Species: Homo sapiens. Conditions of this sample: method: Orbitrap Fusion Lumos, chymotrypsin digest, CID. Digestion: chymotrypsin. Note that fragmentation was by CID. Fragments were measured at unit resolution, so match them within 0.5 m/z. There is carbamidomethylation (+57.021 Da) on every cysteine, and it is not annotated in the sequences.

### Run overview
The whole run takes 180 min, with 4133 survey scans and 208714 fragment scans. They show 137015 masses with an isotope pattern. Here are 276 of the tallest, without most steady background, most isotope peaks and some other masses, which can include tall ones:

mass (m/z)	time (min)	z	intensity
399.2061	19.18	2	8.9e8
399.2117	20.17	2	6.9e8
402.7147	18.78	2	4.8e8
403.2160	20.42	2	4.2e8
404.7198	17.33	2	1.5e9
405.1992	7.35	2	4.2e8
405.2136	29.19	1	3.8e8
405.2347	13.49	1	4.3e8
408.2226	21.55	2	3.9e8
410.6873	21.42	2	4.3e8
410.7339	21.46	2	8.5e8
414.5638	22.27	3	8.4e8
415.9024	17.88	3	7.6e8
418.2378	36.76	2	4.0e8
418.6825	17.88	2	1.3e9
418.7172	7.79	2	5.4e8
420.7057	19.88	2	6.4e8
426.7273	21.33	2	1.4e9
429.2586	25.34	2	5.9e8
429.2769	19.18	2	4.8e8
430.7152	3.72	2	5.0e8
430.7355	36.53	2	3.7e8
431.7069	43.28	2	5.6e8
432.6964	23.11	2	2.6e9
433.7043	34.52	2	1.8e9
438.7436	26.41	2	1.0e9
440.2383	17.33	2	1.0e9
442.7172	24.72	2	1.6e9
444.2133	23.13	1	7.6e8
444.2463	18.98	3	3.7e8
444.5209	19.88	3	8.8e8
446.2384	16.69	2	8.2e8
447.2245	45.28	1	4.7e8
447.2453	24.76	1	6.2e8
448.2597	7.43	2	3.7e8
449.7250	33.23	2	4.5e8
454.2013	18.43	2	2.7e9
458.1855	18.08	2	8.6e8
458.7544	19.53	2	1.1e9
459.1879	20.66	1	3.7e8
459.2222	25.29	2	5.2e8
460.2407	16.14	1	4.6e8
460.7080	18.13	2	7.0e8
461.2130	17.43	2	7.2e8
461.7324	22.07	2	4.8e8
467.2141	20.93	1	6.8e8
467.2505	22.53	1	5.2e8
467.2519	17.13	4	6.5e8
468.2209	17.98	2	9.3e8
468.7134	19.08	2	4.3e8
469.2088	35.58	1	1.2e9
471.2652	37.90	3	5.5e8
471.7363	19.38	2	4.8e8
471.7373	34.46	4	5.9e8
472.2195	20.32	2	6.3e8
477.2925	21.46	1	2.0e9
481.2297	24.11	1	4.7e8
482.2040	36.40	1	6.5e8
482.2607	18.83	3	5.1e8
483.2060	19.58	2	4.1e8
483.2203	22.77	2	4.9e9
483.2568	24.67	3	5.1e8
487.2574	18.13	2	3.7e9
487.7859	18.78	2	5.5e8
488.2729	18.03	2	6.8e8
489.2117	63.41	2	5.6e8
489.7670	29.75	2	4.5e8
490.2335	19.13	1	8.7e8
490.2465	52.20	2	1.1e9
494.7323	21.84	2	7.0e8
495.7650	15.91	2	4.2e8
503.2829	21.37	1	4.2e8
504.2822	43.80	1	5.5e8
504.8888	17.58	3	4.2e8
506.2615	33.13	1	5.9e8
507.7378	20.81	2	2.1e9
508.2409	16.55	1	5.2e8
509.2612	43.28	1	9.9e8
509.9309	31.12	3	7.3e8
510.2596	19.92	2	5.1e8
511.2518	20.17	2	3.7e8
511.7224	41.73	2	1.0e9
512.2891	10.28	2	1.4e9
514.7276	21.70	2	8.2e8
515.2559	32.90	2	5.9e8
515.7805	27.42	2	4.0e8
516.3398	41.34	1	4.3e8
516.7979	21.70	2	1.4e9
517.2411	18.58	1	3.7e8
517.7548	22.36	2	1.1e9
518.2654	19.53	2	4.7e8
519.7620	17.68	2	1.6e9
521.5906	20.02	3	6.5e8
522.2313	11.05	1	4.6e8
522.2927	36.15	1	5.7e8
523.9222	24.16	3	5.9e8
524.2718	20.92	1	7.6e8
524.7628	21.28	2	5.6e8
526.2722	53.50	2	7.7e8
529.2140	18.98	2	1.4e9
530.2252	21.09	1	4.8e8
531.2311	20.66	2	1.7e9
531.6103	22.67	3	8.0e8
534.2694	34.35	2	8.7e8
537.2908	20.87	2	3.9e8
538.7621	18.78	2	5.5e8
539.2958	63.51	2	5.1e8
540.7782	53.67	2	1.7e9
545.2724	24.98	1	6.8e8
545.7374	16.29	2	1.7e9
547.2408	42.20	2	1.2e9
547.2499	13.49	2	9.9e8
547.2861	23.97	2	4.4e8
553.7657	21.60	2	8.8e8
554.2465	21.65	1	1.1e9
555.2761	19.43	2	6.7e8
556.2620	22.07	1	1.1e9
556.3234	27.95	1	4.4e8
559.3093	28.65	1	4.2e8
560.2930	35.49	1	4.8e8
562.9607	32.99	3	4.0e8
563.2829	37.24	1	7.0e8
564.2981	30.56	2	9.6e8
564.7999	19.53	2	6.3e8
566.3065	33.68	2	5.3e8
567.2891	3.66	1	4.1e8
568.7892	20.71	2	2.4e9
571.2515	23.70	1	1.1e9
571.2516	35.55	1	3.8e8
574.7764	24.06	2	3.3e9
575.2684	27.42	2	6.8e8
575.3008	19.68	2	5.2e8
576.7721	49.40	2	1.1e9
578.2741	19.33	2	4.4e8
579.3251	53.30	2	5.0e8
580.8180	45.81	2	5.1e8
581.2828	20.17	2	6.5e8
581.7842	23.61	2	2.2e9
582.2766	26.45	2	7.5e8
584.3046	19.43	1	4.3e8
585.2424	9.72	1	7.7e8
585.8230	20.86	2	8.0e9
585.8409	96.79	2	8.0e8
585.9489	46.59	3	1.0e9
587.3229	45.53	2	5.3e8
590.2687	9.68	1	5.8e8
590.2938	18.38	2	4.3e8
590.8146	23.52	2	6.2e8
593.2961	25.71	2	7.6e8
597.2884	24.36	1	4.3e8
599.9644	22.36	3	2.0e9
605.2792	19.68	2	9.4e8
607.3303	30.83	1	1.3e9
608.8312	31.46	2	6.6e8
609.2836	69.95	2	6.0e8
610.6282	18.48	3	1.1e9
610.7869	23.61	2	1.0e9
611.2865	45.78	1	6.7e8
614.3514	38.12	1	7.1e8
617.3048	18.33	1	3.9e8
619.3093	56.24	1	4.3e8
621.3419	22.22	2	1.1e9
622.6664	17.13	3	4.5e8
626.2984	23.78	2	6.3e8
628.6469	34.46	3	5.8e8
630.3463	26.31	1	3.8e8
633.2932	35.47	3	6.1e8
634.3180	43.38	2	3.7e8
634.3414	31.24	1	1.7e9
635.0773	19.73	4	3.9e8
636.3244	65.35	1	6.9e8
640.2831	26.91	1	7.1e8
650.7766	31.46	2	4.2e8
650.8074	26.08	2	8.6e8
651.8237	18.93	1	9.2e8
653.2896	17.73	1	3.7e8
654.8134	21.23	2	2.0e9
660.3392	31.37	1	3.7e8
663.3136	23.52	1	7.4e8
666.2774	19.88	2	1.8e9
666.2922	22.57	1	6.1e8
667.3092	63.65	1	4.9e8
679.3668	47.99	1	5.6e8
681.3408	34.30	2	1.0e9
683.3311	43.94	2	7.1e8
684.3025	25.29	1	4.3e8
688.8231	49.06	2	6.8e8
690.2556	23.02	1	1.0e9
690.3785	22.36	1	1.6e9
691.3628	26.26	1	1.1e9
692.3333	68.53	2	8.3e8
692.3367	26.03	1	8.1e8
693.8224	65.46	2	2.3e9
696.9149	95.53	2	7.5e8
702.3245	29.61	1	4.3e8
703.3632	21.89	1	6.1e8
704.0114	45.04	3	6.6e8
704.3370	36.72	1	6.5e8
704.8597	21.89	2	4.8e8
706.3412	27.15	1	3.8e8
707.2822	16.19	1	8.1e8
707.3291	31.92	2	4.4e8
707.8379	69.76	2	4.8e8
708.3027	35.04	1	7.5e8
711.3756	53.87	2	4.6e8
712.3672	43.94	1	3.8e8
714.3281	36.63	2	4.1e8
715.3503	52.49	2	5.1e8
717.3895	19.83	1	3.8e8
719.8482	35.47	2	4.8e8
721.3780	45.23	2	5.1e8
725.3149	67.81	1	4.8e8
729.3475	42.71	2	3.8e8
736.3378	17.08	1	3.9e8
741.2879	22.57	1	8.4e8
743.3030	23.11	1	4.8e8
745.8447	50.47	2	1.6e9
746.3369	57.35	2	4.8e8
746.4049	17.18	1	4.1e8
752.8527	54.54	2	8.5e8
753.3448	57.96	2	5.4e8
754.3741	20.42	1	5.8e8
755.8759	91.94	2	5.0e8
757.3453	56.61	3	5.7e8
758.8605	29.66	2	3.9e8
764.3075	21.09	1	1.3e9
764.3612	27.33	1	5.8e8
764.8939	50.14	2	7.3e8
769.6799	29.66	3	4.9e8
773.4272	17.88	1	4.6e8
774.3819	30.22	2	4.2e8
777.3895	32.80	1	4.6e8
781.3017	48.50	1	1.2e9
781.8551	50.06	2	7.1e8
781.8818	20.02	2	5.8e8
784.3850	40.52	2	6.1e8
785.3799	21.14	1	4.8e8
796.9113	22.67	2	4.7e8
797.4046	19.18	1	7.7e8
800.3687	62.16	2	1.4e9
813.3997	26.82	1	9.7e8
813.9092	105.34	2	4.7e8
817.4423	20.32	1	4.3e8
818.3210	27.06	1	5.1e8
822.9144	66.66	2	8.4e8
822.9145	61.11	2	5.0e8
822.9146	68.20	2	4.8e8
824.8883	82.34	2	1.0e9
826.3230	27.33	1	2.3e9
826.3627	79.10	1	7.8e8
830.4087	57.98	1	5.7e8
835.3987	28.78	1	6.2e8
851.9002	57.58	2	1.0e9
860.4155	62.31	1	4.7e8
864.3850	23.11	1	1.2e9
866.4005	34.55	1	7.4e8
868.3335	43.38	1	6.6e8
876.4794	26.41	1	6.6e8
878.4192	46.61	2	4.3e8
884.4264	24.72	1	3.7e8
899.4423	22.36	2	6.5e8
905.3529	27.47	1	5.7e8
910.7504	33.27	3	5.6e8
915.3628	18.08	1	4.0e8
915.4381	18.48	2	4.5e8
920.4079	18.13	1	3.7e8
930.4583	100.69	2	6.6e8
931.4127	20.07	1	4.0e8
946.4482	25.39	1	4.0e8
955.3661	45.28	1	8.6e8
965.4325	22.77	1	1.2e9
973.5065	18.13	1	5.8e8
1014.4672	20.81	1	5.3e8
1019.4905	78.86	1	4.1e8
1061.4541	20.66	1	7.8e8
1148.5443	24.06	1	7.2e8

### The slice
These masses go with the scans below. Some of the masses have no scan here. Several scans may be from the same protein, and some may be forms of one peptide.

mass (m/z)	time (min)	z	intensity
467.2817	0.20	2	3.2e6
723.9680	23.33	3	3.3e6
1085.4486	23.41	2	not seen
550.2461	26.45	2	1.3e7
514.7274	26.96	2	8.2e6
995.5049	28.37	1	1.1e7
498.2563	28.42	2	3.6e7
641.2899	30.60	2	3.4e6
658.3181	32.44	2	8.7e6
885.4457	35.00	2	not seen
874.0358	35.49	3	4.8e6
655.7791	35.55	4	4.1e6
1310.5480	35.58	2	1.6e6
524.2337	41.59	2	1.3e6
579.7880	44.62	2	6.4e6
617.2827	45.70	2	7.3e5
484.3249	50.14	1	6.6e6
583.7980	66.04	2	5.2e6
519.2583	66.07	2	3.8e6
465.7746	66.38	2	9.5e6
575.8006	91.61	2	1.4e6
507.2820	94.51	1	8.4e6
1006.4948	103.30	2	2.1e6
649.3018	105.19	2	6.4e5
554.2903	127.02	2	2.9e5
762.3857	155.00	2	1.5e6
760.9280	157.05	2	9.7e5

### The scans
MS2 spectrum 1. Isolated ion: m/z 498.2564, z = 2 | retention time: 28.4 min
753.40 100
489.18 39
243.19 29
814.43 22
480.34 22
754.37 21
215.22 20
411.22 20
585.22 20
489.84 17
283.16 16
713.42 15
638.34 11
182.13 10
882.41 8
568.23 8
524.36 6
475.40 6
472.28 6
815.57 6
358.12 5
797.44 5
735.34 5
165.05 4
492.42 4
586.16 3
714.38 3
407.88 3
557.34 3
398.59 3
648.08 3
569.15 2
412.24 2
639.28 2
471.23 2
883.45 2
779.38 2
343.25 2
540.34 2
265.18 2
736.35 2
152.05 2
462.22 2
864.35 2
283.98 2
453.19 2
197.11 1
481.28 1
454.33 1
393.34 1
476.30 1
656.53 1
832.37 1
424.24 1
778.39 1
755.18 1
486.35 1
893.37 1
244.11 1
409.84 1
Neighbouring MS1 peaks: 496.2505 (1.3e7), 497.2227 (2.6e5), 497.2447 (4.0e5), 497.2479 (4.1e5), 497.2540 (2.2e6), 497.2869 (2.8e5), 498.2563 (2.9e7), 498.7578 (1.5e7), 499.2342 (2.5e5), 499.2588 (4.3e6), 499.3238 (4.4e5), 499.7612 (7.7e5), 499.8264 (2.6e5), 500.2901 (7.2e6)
Peak identities:
753.40: y6
489.18: prec-H2O++
243.19: b2
814.43: b7
754.37: y6 M+1
215.22: a2
411.22: y3
585.22: b5
283.16: y2
713.42: b6
638.34: y5
182.13: y1
882.41: y7
568.23: b5-NH3
524.36: y4
472.28: b4
815.57: b7 M+1
358.12: b3
797.44: b7-NH3
735.34: y6-H2O
165.05: y1-NH3
586.16: b5 M+1
714.38: b6 M+1
557.34: a5
569.15: b5-NH3 M+1
412.24: y3 M+1
639.28: y5 M+1
883.45: y7 M+1
Call: LEDNIKTY
Certainty: 99%
From: Ceruloplasmin (CP, P00450)

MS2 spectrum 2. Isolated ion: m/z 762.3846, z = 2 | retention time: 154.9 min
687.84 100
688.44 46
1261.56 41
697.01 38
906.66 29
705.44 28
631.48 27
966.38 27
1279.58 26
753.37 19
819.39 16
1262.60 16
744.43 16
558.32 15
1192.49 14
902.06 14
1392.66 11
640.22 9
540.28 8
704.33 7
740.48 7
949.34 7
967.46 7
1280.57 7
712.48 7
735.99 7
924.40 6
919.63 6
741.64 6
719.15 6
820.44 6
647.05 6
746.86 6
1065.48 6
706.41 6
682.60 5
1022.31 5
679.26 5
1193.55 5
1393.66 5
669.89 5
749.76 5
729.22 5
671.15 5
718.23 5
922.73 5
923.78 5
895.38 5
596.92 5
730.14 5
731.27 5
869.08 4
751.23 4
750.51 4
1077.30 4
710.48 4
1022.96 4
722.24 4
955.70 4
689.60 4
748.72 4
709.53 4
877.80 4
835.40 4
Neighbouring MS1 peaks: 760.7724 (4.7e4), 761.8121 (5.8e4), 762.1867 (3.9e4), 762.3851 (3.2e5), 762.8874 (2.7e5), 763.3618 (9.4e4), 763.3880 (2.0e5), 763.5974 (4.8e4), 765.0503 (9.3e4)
Peak identities:
1261.56: b11-H2O
705.44: b6
966.38: y8
1279.58: b11
753.37: prec-H2O++
819.39: y7
1262.60: b11-H2O M+1
558.32: b5
1192.49: b10
1392.66: b12
540.28: b5-H2O
704.33: y6
967.46: y8 M+1
1280.57: b11 M+1
820.44: b7
1065.48: y9
706.41: b6 M+1
1193.55: b10 M+1
Call: LFPTVFDENESLL
Certainty: 99%
From: Ceruloplasmin (CP, P00450)

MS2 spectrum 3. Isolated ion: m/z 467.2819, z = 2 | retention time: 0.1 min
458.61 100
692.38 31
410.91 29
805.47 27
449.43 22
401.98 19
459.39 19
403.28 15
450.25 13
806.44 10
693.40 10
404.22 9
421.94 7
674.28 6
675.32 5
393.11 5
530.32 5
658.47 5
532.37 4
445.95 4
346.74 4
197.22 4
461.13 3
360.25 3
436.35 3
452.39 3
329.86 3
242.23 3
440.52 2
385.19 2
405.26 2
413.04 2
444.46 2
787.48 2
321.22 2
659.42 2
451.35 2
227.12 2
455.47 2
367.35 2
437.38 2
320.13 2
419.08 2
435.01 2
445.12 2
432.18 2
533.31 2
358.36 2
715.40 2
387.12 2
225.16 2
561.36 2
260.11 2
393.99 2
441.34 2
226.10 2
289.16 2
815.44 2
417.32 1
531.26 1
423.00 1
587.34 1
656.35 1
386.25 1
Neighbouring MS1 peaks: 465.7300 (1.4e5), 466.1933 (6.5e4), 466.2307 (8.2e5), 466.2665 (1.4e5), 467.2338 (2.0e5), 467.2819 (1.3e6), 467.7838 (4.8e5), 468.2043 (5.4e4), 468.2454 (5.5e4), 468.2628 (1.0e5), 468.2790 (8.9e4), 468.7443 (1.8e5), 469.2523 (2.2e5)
Peak identities:
458.61: prec-H2O++
692.38: y6
805.47: y7
401.98: b7++
403.28: y7++
806.44: y7 M+1
693.40: y6 M+1
404.22: y4
674.28: y6-H2O
530.32: b4
658.47: b5
532.37: y5
346.74: y6++
242.23: b2
385.19: b3-NH3
405.26: y4 M+1
787.48: y7-H2O
659.42: b5 M+1
533.31: y5 M+1
531.26: b4 M+1
Call: KICKKGSL
Certainty: 99%
From: Ceruloplasmin (CP, P00450)

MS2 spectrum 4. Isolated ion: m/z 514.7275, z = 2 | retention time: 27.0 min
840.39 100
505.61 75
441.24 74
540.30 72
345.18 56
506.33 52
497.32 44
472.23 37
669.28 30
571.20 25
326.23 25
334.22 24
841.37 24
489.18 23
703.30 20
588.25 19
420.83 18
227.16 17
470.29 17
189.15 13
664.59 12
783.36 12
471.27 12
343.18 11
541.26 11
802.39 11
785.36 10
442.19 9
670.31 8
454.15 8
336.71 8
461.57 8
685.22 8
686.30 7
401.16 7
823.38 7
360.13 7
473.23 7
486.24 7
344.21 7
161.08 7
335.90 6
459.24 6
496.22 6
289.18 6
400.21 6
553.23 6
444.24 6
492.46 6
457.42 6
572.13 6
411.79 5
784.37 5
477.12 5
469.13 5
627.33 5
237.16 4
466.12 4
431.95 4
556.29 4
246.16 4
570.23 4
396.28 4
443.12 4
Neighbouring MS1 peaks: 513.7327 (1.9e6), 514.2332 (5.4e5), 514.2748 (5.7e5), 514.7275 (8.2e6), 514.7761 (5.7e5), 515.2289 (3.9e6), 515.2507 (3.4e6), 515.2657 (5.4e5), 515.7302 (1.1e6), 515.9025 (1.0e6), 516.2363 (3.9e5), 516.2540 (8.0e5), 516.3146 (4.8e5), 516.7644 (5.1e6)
Peak identities:
840.39: y8
505.61: prec-H2O++
441.24: y4
540.30: y5
669.28: y6
571.20: b6-NH3
326.23: y3
841.37: y8 M+1
489.18: b5
703.30: b7
588.25: b6
420.83: y8++
227.16: y2
470.29: b9++
189.15: b2
783.36: y7
343.18: b4-NH3
541.26: y5 M+1
802.39: b8
785.36: b8-NH3
442.19: y4 M+1
670.31: y6 M+1
685.22: b7-H2O
823.38: y8-NH3
360.13: b4
486.24: y9++
161.08: a2
572.13: b6-NH3 M+1
246.16: b3
570.23: b6-H2O
Call: GMGNEVDVHA
Certainty: 99%
From: Ceruloplasmin (CP, P00450)

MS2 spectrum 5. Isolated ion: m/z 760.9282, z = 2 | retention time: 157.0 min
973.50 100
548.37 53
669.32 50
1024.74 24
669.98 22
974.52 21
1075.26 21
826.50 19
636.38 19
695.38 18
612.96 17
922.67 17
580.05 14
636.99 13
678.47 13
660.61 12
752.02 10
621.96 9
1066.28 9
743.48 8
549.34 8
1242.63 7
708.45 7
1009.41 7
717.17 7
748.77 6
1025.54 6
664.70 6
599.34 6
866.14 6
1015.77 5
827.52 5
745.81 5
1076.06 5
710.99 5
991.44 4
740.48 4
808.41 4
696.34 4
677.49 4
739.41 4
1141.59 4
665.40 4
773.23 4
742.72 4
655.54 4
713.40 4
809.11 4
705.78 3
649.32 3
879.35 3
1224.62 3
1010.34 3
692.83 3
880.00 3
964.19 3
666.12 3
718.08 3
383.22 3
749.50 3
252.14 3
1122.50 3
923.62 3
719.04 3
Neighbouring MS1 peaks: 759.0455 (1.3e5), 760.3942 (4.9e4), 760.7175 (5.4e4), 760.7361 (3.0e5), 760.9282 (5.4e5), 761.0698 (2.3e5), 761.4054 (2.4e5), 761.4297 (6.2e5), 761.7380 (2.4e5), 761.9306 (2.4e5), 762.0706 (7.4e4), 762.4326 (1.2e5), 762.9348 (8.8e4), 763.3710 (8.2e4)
Peak identities:
973.50: b8
548.37: y5
669.32: b12-H2O++
974.52: b8 M+1
826.50: b7
695.38: y6
612.96: b11-H2O++
922.67: y8
678.47: b12++
752.02: prec-H2O++
621.96: b11++
549.34: y5 M+1
1242.63: b11
599.34: b5
827.52: b7 M+1
677.49: y6-H2O
1141.59: b10
713.40: b6
1224.62: b11-H2O
252.14: b2-H2O
923.62: y8 M+1
Call: RIDTINLFPATLF
Certainty: 99%
From: Ceruloplasmin (CP, P00450)

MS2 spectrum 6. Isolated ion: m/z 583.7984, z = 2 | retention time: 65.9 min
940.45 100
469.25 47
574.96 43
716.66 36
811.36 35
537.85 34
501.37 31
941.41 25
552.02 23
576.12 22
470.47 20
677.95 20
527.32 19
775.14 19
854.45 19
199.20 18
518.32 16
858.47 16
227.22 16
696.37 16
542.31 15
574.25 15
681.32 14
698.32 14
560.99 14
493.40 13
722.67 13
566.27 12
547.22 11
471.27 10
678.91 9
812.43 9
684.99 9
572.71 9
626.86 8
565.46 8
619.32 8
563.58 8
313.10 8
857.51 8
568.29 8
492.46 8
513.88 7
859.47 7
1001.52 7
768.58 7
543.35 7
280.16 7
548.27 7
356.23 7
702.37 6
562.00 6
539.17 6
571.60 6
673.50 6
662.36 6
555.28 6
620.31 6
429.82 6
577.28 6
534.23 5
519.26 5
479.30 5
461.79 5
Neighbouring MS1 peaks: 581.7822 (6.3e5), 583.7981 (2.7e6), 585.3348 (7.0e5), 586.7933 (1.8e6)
Peak identities:
940.45: y7
469.25: y3
574.96: prec-H2O++
811.36: y6
501.37: b8++
941.41: y7 M+1
527.32: y8++
854.45: b7
199.20: a2
518.32: y8-H2O++
227.22: b2
696.37: y5
681.32: b6-NH3
698.32: b6
812.43: y6 M+1
313.10: y2
568.29: b5-NH3
1001.52: b8
356.23: b3
Call: LLEDNIRM[Oxidation]F
Certainty: 99%
From: Ceruloplasmin (CP, P00450)

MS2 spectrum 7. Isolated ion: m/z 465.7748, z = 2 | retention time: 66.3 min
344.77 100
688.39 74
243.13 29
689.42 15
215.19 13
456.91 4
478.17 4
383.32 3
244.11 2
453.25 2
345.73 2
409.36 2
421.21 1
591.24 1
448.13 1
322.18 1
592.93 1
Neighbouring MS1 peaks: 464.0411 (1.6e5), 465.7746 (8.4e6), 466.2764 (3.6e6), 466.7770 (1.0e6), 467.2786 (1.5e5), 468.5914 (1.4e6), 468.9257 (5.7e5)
Peak identities:
344.77: y6++
688.39: y6
243.13: b2
689.42: y6 M+1
215.19: a2
456.91: prec-H2O++
478.17: y4
383.32: b7++
453.25: b4
421.21: y3
Call: IEPIGVRF
Certainty: 99%
From: Ceruloplasmin (CP, P00450)

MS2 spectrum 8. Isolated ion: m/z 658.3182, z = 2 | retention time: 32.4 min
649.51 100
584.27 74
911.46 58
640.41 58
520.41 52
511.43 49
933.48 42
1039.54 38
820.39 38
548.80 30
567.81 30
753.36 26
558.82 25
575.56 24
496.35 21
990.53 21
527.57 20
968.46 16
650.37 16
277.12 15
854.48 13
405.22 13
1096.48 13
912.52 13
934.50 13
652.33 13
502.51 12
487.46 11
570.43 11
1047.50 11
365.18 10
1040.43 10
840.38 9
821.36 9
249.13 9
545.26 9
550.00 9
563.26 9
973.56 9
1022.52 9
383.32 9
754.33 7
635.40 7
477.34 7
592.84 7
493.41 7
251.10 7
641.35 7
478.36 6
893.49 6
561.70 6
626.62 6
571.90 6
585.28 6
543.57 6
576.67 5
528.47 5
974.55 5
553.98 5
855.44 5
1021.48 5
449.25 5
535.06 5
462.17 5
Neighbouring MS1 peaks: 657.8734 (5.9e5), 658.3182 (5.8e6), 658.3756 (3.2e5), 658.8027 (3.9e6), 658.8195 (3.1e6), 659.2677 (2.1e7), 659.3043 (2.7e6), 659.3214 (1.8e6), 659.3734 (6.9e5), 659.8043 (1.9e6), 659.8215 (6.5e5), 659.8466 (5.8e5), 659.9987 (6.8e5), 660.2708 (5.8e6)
Peak identities:
649.51: prec-H2O++
911.46: y9
520.41: y10++
511.43: y10-H2O++
933.48: b8
1039.54: y10
820.39: b7
567.81: b11++
753.36: y7
496.35: y5
990.53: b9
277.12: b2
854.48: y8
405.22: b3
912.52: y9 M+1
934.50: b8 M+1
652.33: y6
1047.50: b10
365.18: y4-H2O
1040.43: y10 M+1
821.36: b7 M+1
249.13: a2
545.26: b5-H2O
563.26: b5
973.56: b9-NH3
1022.52: y10-NH3
383.32: y4
754.33: y7 M+1
635.40: y6-NH3
251.10: y2-H2O
893.49: y9-H2O
974.55: b9-NH3 M+1
855.44: y8 M+1
1021.48: y10-H2O
462.17: b4
Call: FEQGTTRIGGSY
Certainty: 99%
From: Ceruloplasmin (CP, P00450)

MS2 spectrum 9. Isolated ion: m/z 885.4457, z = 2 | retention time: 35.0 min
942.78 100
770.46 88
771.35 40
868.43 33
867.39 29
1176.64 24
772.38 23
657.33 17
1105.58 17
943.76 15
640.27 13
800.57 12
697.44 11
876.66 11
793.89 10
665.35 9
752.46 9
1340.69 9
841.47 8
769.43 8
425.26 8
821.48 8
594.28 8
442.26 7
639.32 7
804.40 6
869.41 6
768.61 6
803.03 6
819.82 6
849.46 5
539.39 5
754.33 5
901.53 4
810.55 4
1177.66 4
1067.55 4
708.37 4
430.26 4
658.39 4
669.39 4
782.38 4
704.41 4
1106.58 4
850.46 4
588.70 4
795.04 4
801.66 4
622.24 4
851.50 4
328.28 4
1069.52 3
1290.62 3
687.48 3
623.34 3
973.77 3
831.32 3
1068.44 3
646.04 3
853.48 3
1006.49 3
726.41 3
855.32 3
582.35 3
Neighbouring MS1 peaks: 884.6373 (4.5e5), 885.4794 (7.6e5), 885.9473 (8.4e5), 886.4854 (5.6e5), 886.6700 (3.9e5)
Peak identities:
1176.64: b12
1105.58: b11
876.66: prec-H2O++
665.35: y6
752.46: b15++
1340.69: y13
841.47: a9
594.28: y5
901.53: y8
1177.66: b12 M+1
430.26: b4
782.38: b8
1106.58: b11 M+1
1006.49: b10
Call: SRSVPPSASHVAPTETF
Certainty: 99%
From: Ceruloplasmin (CP, P00450)

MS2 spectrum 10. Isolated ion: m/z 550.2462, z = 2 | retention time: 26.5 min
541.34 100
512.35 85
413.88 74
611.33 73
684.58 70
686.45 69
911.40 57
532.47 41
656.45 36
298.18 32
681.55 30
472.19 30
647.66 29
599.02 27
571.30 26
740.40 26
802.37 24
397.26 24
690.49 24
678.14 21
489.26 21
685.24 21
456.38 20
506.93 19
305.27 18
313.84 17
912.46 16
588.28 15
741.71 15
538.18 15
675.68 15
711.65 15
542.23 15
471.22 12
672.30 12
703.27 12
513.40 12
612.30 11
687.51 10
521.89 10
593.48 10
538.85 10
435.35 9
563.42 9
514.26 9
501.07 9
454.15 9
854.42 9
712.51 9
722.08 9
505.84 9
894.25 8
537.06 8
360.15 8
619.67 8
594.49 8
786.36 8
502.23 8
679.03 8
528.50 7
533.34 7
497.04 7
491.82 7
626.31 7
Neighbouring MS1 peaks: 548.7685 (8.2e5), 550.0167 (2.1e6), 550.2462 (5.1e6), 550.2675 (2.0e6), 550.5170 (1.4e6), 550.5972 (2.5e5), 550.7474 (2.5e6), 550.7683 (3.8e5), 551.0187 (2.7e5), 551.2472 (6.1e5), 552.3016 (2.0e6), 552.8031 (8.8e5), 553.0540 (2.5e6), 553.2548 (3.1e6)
Against scan 4, the neutral mass is about 71.04 Da heavier. The peaks in common include scan 4's b4, b5, b6, b7 and b8. Shifted by that mass: that scan's y2 to 298.18 (y3 here), y3 to 397.26 (y4 here), y4 to 512.35 (y5 here), y5 to 611.33 (y6 here), y6 to 740.40 (y7 here).
Peak identities:
541.34: prec-H2O++
512.35: y5
611.33: y6
911.40: y9
298.18: y3
472.19: b5-NH3
571.30: b6-NH3
740.40: y7
802.37: b8
397.26: y4
489.26: b5
685.24: b7-H2O
456.38: y9++
912.46: y9 M+1
588.28: b6
471.22: b5-H2O
703.27: b7
513.40: y5 M+1
612.30: y6 M+1
521.89: y10++
854.42: y8
360.15: b4
Call: GMGNEVDVHAA
Certainty: 99%
From: Ceruloplasmin (CP, P00450)

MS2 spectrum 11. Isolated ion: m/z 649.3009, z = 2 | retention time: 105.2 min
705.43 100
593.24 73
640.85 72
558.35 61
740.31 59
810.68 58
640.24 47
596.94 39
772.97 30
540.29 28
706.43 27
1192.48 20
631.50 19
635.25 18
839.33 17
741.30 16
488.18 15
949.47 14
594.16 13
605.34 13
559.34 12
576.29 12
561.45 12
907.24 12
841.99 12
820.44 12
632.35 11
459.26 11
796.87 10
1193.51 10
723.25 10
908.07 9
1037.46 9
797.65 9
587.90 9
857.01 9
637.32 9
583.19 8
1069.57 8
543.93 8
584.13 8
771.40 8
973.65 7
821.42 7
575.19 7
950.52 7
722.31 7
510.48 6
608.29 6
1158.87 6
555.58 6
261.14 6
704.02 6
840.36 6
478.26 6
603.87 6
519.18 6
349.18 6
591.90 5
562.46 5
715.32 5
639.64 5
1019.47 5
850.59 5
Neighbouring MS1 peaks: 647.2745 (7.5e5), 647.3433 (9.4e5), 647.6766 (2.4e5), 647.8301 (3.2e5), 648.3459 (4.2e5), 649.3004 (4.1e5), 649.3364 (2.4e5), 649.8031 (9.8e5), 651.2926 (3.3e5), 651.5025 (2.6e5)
Relative to scan 2, the neutral mass is about 226.17 Da lighter. Shared peaks include that scan's b5, b6, b7 and b10. Shifted by that mass: that scan's y6 to 478.26 (y4 here), y7 to 593.24 (y5 here), y8 to 740.31 (y6 here), y9 to 839.33 (y7 here).
Peak identities:
705.43: b6
593.24: y5
558.35: b5
740.31: y6
640.24: prec-H2O++
540.29: b5-H2O
706.43: b6 M+1
1192.48: b10
839.33: y7
741.30: y6 M+1
949.47: b8
594.16: y5 M+1
559.34: b5 M+1
576.29: y5-NH3
820.44: b7
459.26: b4
1193.51: b10 M+1
723.25: y6-NH3
1037.46: y9
575.19: y5-H2O
950.52: b8 M+1
722.31: y6-H2O
261.14: b2
840.36: y7 M+1
478.26: y4
349.18: y3
1019.47: y9-H2O
Call: LFPTVFDENES
Certainty: 99%
From: Ceruloplasmin (CP, P00450)

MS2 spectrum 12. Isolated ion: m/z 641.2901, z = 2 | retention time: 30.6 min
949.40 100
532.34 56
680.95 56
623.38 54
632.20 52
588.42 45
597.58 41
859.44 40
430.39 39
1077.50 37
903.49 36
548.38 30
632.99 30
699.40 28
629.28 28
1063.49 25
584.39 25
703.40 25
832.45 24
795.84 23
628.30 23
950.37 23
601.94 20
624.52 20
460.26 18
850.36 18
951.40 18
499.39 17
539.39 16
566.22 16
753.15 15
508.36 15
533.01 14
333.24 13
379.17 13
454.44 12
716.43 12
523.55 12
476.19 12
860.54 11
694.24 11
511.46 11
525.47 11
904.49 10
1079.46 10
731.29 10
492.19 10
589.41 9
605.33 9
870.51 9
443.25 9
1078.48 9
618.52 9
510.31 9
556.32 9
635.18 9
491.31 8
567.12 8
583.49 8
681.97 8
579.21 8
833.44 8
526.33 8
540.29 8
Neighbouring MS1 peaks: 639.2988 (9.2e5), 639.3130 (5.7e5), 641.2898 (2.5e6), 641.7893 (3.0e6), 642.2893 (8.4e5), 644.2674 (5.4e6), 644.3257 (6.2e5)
Peak identities:
949.40: b8
532.34: y8++
632.20: prec-H2O++
588.42: y4
1077.50: b9
903.49: y7
1063.49: y8
703.40: y5
832.45: y6
950.37: b8 M+1
850.36: b7
333.24: y2
379.17: b3
694.24: b6
904.49: y7 M+1
589.41: y4 M+1
1078.48: b9 M+1
579.21: b5
Call: SMCAEDRVKW
Certainty: 99%
From: Ceruloplasmin (CP, P00450)

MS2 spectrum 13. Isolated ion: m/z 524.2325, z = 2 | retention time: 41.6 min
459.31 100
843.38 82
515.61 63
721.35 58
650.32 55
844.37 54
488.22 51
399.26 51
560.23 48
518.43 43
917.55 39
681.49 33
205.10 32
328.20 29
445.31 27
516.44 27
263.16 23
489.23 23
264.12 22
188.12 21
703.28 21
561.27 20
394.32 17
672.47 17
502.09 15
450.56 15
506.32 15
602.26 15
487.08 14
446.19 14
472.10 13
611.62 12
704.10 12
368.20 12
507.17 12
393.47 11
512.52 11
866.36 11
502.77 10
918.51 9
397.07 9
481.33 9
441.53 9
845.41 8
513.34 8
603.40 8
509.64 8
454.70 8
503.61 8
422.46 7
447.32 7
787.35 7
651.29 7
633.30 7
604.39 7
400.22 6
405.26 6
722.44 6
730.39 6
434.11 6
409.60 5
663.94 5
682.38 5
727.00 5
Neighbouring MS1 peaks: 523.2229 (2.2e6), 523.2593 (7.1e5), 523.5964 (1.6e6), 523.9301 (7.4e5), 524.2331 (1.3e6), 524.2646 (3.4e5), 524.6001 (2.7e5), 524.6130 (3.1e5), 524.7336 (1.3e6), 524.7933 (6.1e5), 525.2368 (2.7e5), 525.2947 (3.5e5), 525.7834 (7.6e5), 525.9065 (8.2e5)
Peak identities:
843.38: b8
515.61: prec-H2O++
844.37: b8 M+1
488.22: y4
560.23: b5
205.10: y1
489.23: y4 M+1
561.27: b5 M+1
602.26: y5
730.39: y6
Call: M[Oxidation]VAQNPGEW
Certainty: 99%
From: Ceruloplasmin (CP, P00450)

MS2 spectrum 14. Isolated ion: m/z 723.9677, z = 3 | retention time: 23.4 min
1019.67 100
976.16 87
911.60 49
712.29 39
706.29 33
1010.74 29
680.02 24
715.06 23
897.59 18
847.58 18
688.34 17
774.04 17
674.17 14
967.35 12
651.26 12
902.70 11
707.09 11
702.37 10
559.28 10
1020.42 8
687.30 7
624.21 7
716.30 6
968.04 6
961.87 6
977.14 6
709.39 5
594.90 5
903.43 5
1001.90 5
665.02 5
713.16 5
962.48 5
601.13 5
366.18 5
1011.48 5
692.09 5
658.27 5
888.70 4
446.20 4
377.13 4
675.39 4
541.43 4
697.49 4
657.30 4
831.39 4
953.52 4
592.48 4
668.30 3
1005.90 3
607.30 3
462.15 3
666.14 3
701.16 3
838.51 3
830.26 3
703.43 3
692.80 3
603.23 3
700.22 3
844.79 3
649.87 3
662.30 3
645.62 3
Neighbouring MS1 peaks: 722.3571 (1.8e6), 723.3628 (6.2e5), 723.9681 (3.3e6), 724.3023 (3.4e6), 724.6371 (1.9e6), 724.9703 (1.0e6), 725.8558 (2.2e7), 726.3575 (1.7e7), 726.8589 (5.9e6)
Peak identities:
1019.67: b17++
976.16: b16++
911.60: b15++
680.02: b17+++
897.59: y15++
847.58: b14++
774.04: b13++
967.35: b16-NH3++ or b16-H2O++
651.26: b16+++
624.21: y5
377.13: b3
830.26: b7
603.23: b5
Call: CSEPEKVDKDNEDFQESN
Certainty: 99%
From: Ceruloplasmin (CP, P00450)

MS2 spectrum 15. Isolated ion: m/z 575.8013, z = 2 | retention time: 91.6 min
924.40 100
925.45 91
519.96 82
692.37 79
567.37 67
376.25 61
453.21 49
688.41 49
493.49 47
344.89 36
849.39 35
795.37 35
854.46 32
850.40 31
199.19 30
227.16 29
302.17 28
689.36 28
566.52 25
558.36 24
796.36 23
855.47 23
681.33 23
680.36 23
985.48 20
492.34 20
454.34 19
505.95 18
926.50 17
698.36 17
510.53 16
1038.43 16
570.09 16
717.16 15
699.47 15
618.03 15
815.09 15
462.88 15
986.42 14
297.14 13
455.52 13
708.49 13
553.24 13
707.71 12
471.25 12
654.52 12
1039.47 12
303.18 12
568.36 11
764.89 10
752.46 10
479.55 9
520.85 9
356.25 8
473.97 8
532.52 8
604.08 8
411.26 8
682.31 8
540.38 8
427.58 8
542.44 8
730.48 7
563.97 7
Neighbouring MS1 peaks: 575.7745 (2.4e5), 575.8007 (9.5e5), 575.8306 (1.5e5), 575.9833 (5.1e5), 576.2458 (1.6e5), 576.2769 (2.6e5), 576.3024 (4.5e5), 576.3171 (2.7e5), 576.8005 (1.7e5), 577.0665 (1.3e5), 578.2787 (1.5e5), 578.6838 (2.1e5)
Compared with scan 6, the neutral mass is about 15.99 Da lighter. The peaks in common include that scan's b2, b3, b6 and b7. Shifted by that mass, divided by the ion's charge: scan 6's b8 to 985.48, b8++ to 493.49, y2 to 297.14, y3 to 453.21, y5 to 680.36.
Peak identities:
924.40: y7
453.21: y3
493.49: b8++
795.37: y6
854.46: b7
199.19: a2
227.16: b2
681.33: b6-NH3
680.36: y5
985.48: b8
454.34: y3 M+1
698.36: b6
462.88: y7++
986.42: b8 M+1
297.14: y2
471.25: b4
356.25: b3
682.31: b6-NH3 M+1
Call: LLEDNIRMF
Certainty: 99%
From: Ceruloplasmin (CP, P00450)

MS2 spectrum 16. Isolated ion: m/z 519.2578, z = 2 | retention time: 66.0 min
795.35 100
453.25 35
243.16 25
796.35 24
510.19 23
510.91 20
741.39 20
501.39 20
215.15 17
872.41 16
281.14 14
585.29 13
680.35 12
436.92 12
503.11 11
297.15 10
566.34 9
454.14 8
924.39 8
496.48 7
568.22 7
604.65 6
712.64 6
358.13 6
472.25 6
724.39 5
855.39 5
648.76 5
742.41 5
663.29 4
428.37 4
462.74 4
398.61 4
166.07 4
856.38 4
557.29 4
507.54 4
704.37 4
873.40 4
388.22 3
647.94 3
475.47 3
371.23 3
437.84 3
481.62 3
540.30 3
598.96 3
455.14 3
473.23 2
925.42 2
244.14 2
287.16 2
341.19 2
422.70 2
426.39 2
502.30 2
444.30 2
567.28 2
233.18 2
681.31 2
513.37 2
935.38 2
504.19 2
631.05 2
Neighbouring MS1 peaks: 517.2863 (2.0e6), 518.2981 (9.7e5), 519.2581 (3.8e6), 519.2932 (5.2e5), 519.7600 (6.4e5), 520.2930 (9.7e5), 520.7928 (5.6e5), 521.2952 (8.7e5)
Compared with scan 15, this peptide measures about 113.09 Da lighter. Shared peaks include that scan's y2, y3, y5, y6, y7 and y7++. Moved by the same mass: scan 15's b3 to 243.16 (b2 here), b4 to 358.13 (b3 here), b6 to 585.29 (b5 here), b7 to 741.39 (b6 here), b8 to 872.41 (b7 here).
Peak identities:
795.35: y6
453.25: y3
243.16: b2
796.35: y6 M+1
510.19: prec-H2O++
741.39: b6
215.15: a2
872.41: b7
585.29: b5
680.35: y5
436.92: b7++
297.15: y2
566.34: y4
454.14: y3 M+1
924.39: y7
568.22: b5-NH3
358.13: b3
472.25: b4
724.39: b6-NH3
855.39: b7-NH3
742.41: b6 M+1
663.29: y5-NH3
462.74: y7++
166.07: y1
557.29: a5
873.40: b7 M+1
473.23: b4 M+1
925.42: y7 M+1
681.31: y5 M+1
Call: LEDNIRMF
Certainty: 99%
From: Ceruloplasmin (CP, P00450)

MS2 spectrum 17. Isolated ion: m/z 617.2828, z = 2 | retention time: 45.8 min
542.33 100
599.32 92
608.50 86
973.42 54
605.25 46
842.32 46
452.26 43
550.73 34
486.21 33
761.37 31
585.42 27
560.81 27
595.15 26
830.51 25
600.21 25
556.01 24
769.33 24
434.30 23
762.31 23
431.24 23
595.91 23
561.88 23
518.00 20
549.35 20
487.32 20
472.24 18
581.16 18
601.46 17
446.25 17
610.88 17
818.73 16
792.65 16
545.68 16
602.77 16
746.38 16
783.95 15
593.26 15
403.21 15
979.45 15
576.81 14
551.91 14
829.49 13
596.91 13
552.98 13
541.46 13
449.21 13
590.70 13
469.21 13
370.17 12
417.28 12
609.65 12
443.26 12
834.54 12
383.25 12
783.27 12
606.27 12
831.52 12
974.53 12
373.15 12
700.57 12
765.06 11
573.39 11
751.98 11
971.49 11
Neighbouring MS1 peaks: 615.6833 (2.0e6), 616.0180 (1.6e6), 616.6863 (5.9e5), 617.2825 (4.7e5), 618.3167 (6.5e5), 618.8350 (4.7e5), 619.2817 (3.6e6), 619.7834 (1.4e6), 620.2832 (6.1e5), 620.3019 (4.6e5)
Peak identities:
608.50: prec-H2O++
973.42: y9
769.33: y7
979.45: b9
469.21: y4
370.17: y3
974.53: y9 M+1
Call: LFGM[Oxidation]GNEVDVH
Certainty: 99%
From: Ceruloplasmin (CP, P00450)

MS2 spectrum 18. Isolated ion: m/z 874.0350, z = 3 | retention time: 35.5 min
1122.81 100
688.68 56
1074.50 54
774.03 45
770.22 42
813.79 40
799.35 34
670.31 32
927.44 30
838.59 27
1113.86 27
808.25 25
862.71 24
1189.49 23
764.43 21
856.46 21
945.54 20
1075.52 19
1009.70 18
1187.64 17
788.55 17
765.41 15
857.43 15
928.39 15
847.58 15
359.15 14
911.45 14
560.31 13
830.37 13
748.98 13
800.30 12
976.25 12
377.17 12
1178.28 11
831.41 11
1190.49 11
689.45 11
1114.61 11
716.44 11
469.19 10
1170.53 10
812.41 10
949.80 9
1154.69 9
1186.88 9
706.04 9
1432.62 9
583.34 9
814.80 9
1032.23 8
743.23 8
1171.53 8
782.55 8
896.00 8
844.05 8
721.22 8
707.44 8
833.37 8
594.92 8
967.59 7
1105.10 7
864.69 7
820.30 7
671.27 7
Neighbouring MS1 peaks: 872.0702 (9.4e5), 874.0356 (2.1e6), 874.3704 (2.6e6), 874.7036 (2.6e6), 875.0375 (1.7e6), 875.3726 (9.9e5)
Compared with scan 14, this peptide measures about 450.20 Da heavier. Recurring here: that scan's b3, b7, b13++, b14++, b15++ and b16++. Shifted by that mass, divided by the ion's charge: scan 14's y5 to 1074.50 (y8 here), y15++ to 1122.81 (y18++ here).
Peak identities:
1122.81: y18++
1074.50: y8
774.03: b13++
770.22: b19+++
813.79: b20+++
799.35: y6
670.31: y5
927.44: y7
838.59: y13++ or b14-H2O++
1189.49: y9
945.54: y15++ or b8
1075.52: y8 M+1
1009.70: y16++
847.58: b14++
359.15: b3-H2O
911.45: b15++
830.37: b7
748.98: y18+++
800.30: y6 M+1
976.25: b16++
377.17: b3
1190.49: y9 M+1
716.44: b12++ or y17+++
469.19: y3
1170.53: b10-H2O
812.41: b7-H2O
1154.69: b19++
1432.62: y11
583.34: y4
896.00: y14++
707.44: b12-H2O++
594.92: b10++
671.27: y5 M+1
Call: CSEPEKVDKDNEDFQESNRMY
Certainty: 99%
From: Ceruloplasmin (CP, P00450)

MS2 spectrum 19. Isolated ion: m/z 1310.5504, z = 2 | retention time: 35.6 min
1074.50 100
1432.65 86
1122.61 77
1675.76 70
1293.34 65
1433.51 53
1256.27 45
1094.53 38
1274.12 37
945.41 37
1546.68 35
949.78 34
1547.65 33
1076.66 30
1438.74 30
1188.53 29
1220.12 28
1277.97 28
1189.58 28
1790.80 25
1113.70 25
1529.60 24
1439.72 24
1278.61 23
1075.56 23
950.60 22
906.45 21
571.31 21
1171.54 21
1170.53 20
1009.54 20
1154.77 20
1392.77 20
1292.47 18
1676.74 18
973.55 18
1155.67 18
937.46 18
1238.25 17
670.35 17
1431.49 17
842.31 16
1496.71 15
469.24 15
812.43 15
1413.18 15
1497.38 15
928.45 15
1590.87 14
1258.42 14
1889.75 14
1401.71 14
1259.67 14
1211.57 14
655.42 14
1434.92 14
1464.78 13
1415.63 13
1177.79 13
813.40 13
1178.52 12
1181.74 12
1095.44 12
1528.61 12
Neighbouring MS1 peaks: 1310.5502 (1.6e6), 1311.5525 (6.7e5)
Same neutral mass as scan 18, at another charge and at about the same time. The peaks in common include that scan's b19++, y3, y5, y8, y9, y11, y16++ and y18++.
Peak identities:
1074.50: y8
1432.65: y11
1122.61: y18++
1675.76: y13
1433.51: y11 M+1
945.41: b8
1546.68: b13
1547.65: y12
1076.66: b18++
1188.53: b10
1220.12: b20++
1189.58: y9
1790.80: y14
1113.70: y18-H2O++
1529.60: y12-H2O or b13-NH3
1075.56: y8 M+1
1171.54: b10-NH3 or y9-H2O
1170.53: b10-H2O
1009.54: y16++
1154.77: b19++
670.35: y5
469.24: y3
812.43: b7-H2O
928.45: b8-NH3
1889.75: y15
1415.63: y11-NH3
1528.61: b13-H2O
Call: CSEPEKVDKDNEDFQESNRMY
Certainty: 99%
From: Ceruloplasmin (CP, P00450)

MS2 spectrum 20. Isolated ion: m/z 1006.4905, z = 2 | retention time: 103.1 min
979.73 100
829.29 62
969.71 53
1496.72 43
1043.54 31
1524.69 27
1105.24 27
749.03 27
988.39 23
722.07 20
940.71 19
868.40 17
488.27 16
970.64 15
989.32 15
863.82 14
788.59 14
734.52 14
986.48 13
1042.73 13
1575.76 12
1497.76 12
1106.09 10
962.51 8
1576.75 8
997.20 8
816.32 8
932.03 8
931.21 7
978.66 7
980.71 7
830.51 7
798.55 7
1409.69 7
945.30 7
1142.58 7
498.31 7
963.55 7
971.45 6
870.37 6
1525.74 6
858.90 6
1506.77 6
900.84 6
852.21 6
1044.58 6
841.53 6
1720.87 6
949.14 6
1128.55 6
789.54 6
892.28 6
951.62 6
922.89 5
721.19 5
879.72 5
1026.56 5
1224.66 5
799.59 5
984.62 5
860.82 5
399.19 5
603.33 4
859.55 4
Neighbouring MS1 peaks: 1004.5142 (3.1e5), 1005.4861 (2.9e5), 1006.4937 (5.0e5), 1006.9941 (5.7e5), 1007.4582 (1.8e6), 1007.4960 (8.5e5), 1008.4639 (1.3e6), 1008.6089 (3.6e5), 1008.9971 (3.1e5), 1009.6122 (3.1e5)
Peak identities:
969.71: b8
1496.72: y14
1043.54: y10
1524.69: b14
749.03: y14++
488.27: y4
970.64: b8 M+1
986.48: y9
1497.76: y14 M+1
798.55: y15++
1409.69: b13
1142.58: y11
498.31: b4-H2O
870.37: b7
1525.74: b14 M+1
1506.77: b14-H2O
1044.58: y10 M+1
1720.87: b16
951.62: b8-H2O
1026.56: b9
1224.66: b11
399.19: b3-H2O
603.33: y5
Call: EWTVPKEVGPTNADPVCL
Certainty: 99%
From: Ceruloplasmin (CP, P00450)

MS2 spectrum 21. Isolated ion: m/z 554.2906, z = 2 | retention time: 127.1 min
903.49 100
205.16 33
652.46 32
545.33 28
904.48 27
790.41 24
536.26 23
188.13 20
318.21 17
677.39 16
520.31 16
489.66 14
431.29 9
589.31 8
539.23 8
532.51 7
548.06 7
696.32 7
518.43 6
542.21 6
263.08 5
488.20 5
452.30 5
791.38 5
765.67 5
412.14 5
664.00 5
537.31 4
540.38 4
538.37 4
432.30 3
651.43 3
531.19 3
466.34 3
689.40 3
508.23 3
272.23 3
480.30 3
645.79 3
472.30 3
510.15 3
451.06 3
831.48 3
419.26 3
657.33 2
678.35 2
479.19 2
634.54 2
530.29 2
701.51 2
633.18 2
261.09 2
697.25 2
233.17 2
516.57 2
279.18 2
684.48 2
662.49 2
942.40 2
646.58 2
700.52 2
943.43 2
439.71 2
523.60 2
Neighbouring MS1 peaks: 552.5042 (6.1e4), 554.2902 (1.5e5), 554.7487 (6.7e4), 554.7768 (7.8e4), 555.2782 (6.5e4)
Peak identities:
903.49: b8
205.16: y1
545.33: prec-H2O++
904.48: b8 M+1
790.41: b7
188.13: y1-NH3
318.21: y2
677.39: b6
520.31: a5
431.29: y3
791.38: b7 M+1
432.30: y3 M+1
689.40: y5
831.48: y7
419.26: b4
678.35: b6 M+1
530.29: b5-H2O
Call: YIAAEEIIW
Certainty: 99%
From: Ceruloplasmin (CP, P00450)

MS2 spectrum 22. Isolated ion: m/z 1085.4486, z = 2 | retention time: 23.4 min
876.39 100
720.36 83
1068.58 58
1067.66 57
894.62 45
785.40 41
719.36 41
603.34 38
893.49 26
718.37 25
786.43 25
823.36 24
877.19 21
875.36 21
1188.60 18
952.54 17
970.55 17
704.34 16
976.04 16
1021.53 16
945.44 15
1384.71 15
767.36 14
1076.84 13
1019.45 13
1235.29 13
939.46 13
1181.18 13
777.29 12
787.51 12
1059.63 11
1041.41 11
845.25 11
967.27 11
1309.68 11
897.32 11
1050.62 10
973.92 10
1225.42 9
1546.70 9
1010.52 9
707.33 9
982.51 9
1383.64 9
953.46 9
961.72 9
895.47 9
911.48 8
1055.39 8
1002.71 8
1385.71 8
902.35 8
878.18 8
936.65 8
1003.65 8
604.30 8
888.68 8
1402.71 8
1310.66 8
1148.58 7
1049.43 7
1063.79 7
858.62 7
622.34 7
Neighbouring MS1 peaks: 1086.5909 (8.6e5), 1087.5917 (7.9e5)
Against scan 19, this peptide measures about 450.20 Da lighter. Shared peaks include that scan's b8, b10 and b13. Shifted by that mass: that scan's y11 to 982.51 (y8 here), y13 to 1225.42 (y10 here).
Peak identities:
720.36: y12++
603.34: b5
1188.60: b10
945.44: b8
1076.84: prec-H2O++
1225.42: y10
1546.70: b13
982.51: y8
1055.39: b9-H2O
604.30: b5 M+1
888.68: y15-H2O++
Call: CSEPEKVDKDNEDFQESN
Certainty: 99%
From: Ceruloplasmin (CP, P00450)

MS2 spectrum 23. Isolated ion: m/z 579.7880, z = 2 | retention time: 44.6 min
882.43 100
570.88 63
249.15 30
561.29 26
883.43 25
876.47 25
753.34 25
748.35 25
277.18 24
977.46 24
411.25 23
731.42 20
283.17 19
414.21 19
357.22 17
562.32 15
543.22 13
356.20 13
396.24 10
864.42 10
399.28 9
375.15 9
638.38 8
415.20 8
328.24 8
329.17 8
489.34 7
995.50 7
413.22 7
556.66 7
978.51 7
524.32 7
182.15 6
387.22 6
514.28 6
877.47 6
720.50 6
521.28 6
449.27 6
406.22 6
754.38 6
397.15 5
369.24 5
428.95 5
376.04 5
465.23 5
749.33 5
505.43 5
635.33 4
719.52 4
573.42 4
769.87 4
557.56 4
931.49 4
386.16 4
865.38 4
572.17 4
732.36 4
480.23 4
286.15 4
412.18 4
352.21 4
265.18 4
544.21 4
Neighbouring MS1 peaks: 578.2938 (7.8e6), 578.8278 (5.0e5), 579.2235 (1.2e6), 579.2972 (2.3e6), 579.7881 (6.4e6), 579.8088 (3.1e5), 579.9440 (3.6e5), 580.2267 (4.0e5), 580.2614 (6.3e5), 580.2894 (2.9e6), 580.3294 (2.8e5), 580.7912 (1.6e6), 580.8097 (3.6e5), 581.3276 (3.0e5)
Against scan 1, the neutral mass is about 163.06 Da heavier. Recurring here: scan 1's y1, y2, y3, y4, y5, y6 and y7. Shifted by that mass: that scan's b2 to 406.22 (b3 here), b3 to 521.28 (b4 here), b4 to 635.33 (b5 here), b5 to 748.35 (b6 here), b6 to 876.47 (b7 here).
Peak identities:
882.43: y7
570.88: prec-H2O++
249.15: a2
883.43: y7 M+1
876.47: b7
753.34: y6
748.35: b6
277.18: b2
977.46: b8
411.25: y3
731.42: b6-NH3
283.17: y2
864.42: y7-H2O
638.38: y5
995.50: y8
524.32: y4
182.15: y1
877.47: b7 M+1
521.28: b4
406.22: b3
754.38: y6 M+1
749.33: b6 M+1
635.33: b5
732.36: b6-NH3 M+1
412.18: y3 M+1
265.18: y2-H2O
Call: YLEDNIKTY
Certainty: 99%
From: Ceruloplasmin (CP, P00450)

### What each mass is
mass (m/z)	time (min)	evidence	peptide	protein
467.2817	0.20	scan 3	KICKKGSL	CP
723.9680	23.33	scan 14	CSEPEKVDKDNEDFQESN	CP
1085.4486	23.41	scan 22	CSEPEKVDKDNEDFQESN	CP
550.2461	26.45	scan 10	GMGNEVDVHAA	CP
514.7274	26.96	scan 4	GMGNEVDVHA	CP
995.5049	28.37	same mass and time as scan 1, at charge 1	LEDNIKTY	CP
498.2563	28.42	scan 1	LEDNIKTY	CP
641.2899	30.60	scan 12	SMCAEDRVKW	CP
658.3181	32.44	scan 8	FEQGTTRIGGSY	CP
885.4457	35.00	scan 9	SRSVPPSASHVAPTETF	CP
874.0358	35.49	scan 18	CSEPEKVDKDNEDFQESNRMY	CP
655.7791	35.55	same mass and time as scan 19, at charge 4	CSEPEKVDKDNEDFQESNRMY	CP
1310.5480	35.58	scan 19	CSEPEKVDKDNEDFQESNRMY	CP
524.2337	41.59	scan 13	M[Oxidation]VAQNPGEW	CP
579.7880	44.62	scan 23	YLEDNIKTY	CP
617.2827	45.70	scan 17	LFGM[Oxidation]GNEVDVH	CP
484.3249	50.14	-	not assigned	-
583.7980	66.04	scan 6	LLEDNIRM[Oxidation]F	CP
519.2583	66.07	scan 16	LEDNIRMF	CP
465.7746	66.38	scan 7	IEPIGVRF	CP
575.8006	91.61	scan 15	LLEDNIRMF	CP
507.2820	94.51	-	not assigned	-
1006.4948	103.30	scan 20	EWTVPKEVGPTNADPVCL	CP
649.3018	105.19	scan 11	LFPTVFDENES	CP
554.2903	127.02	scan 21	YIAAEEIIW	CP
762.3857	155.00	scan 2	LFPTVFDENESLL	CP
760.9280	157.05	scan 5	RIDTINLFPATLF	CP

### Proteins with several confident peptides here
- Scans 1, 2, 3, 4, 5, 6, 7, 8, 9, 10, 11, 12, 13, 14, 15, 16, 17, 18, 19, 20, 21, 22 and 23: 20 peptides of Ceruloplasmin (CP, P00450). These scans cover residues 231-260, 274-283, 285-297, 310-322, 326-334, 375-383, 409-420, 475-482, 499-515, 518-535, 558-565 and 580-600 of its 1065 residues.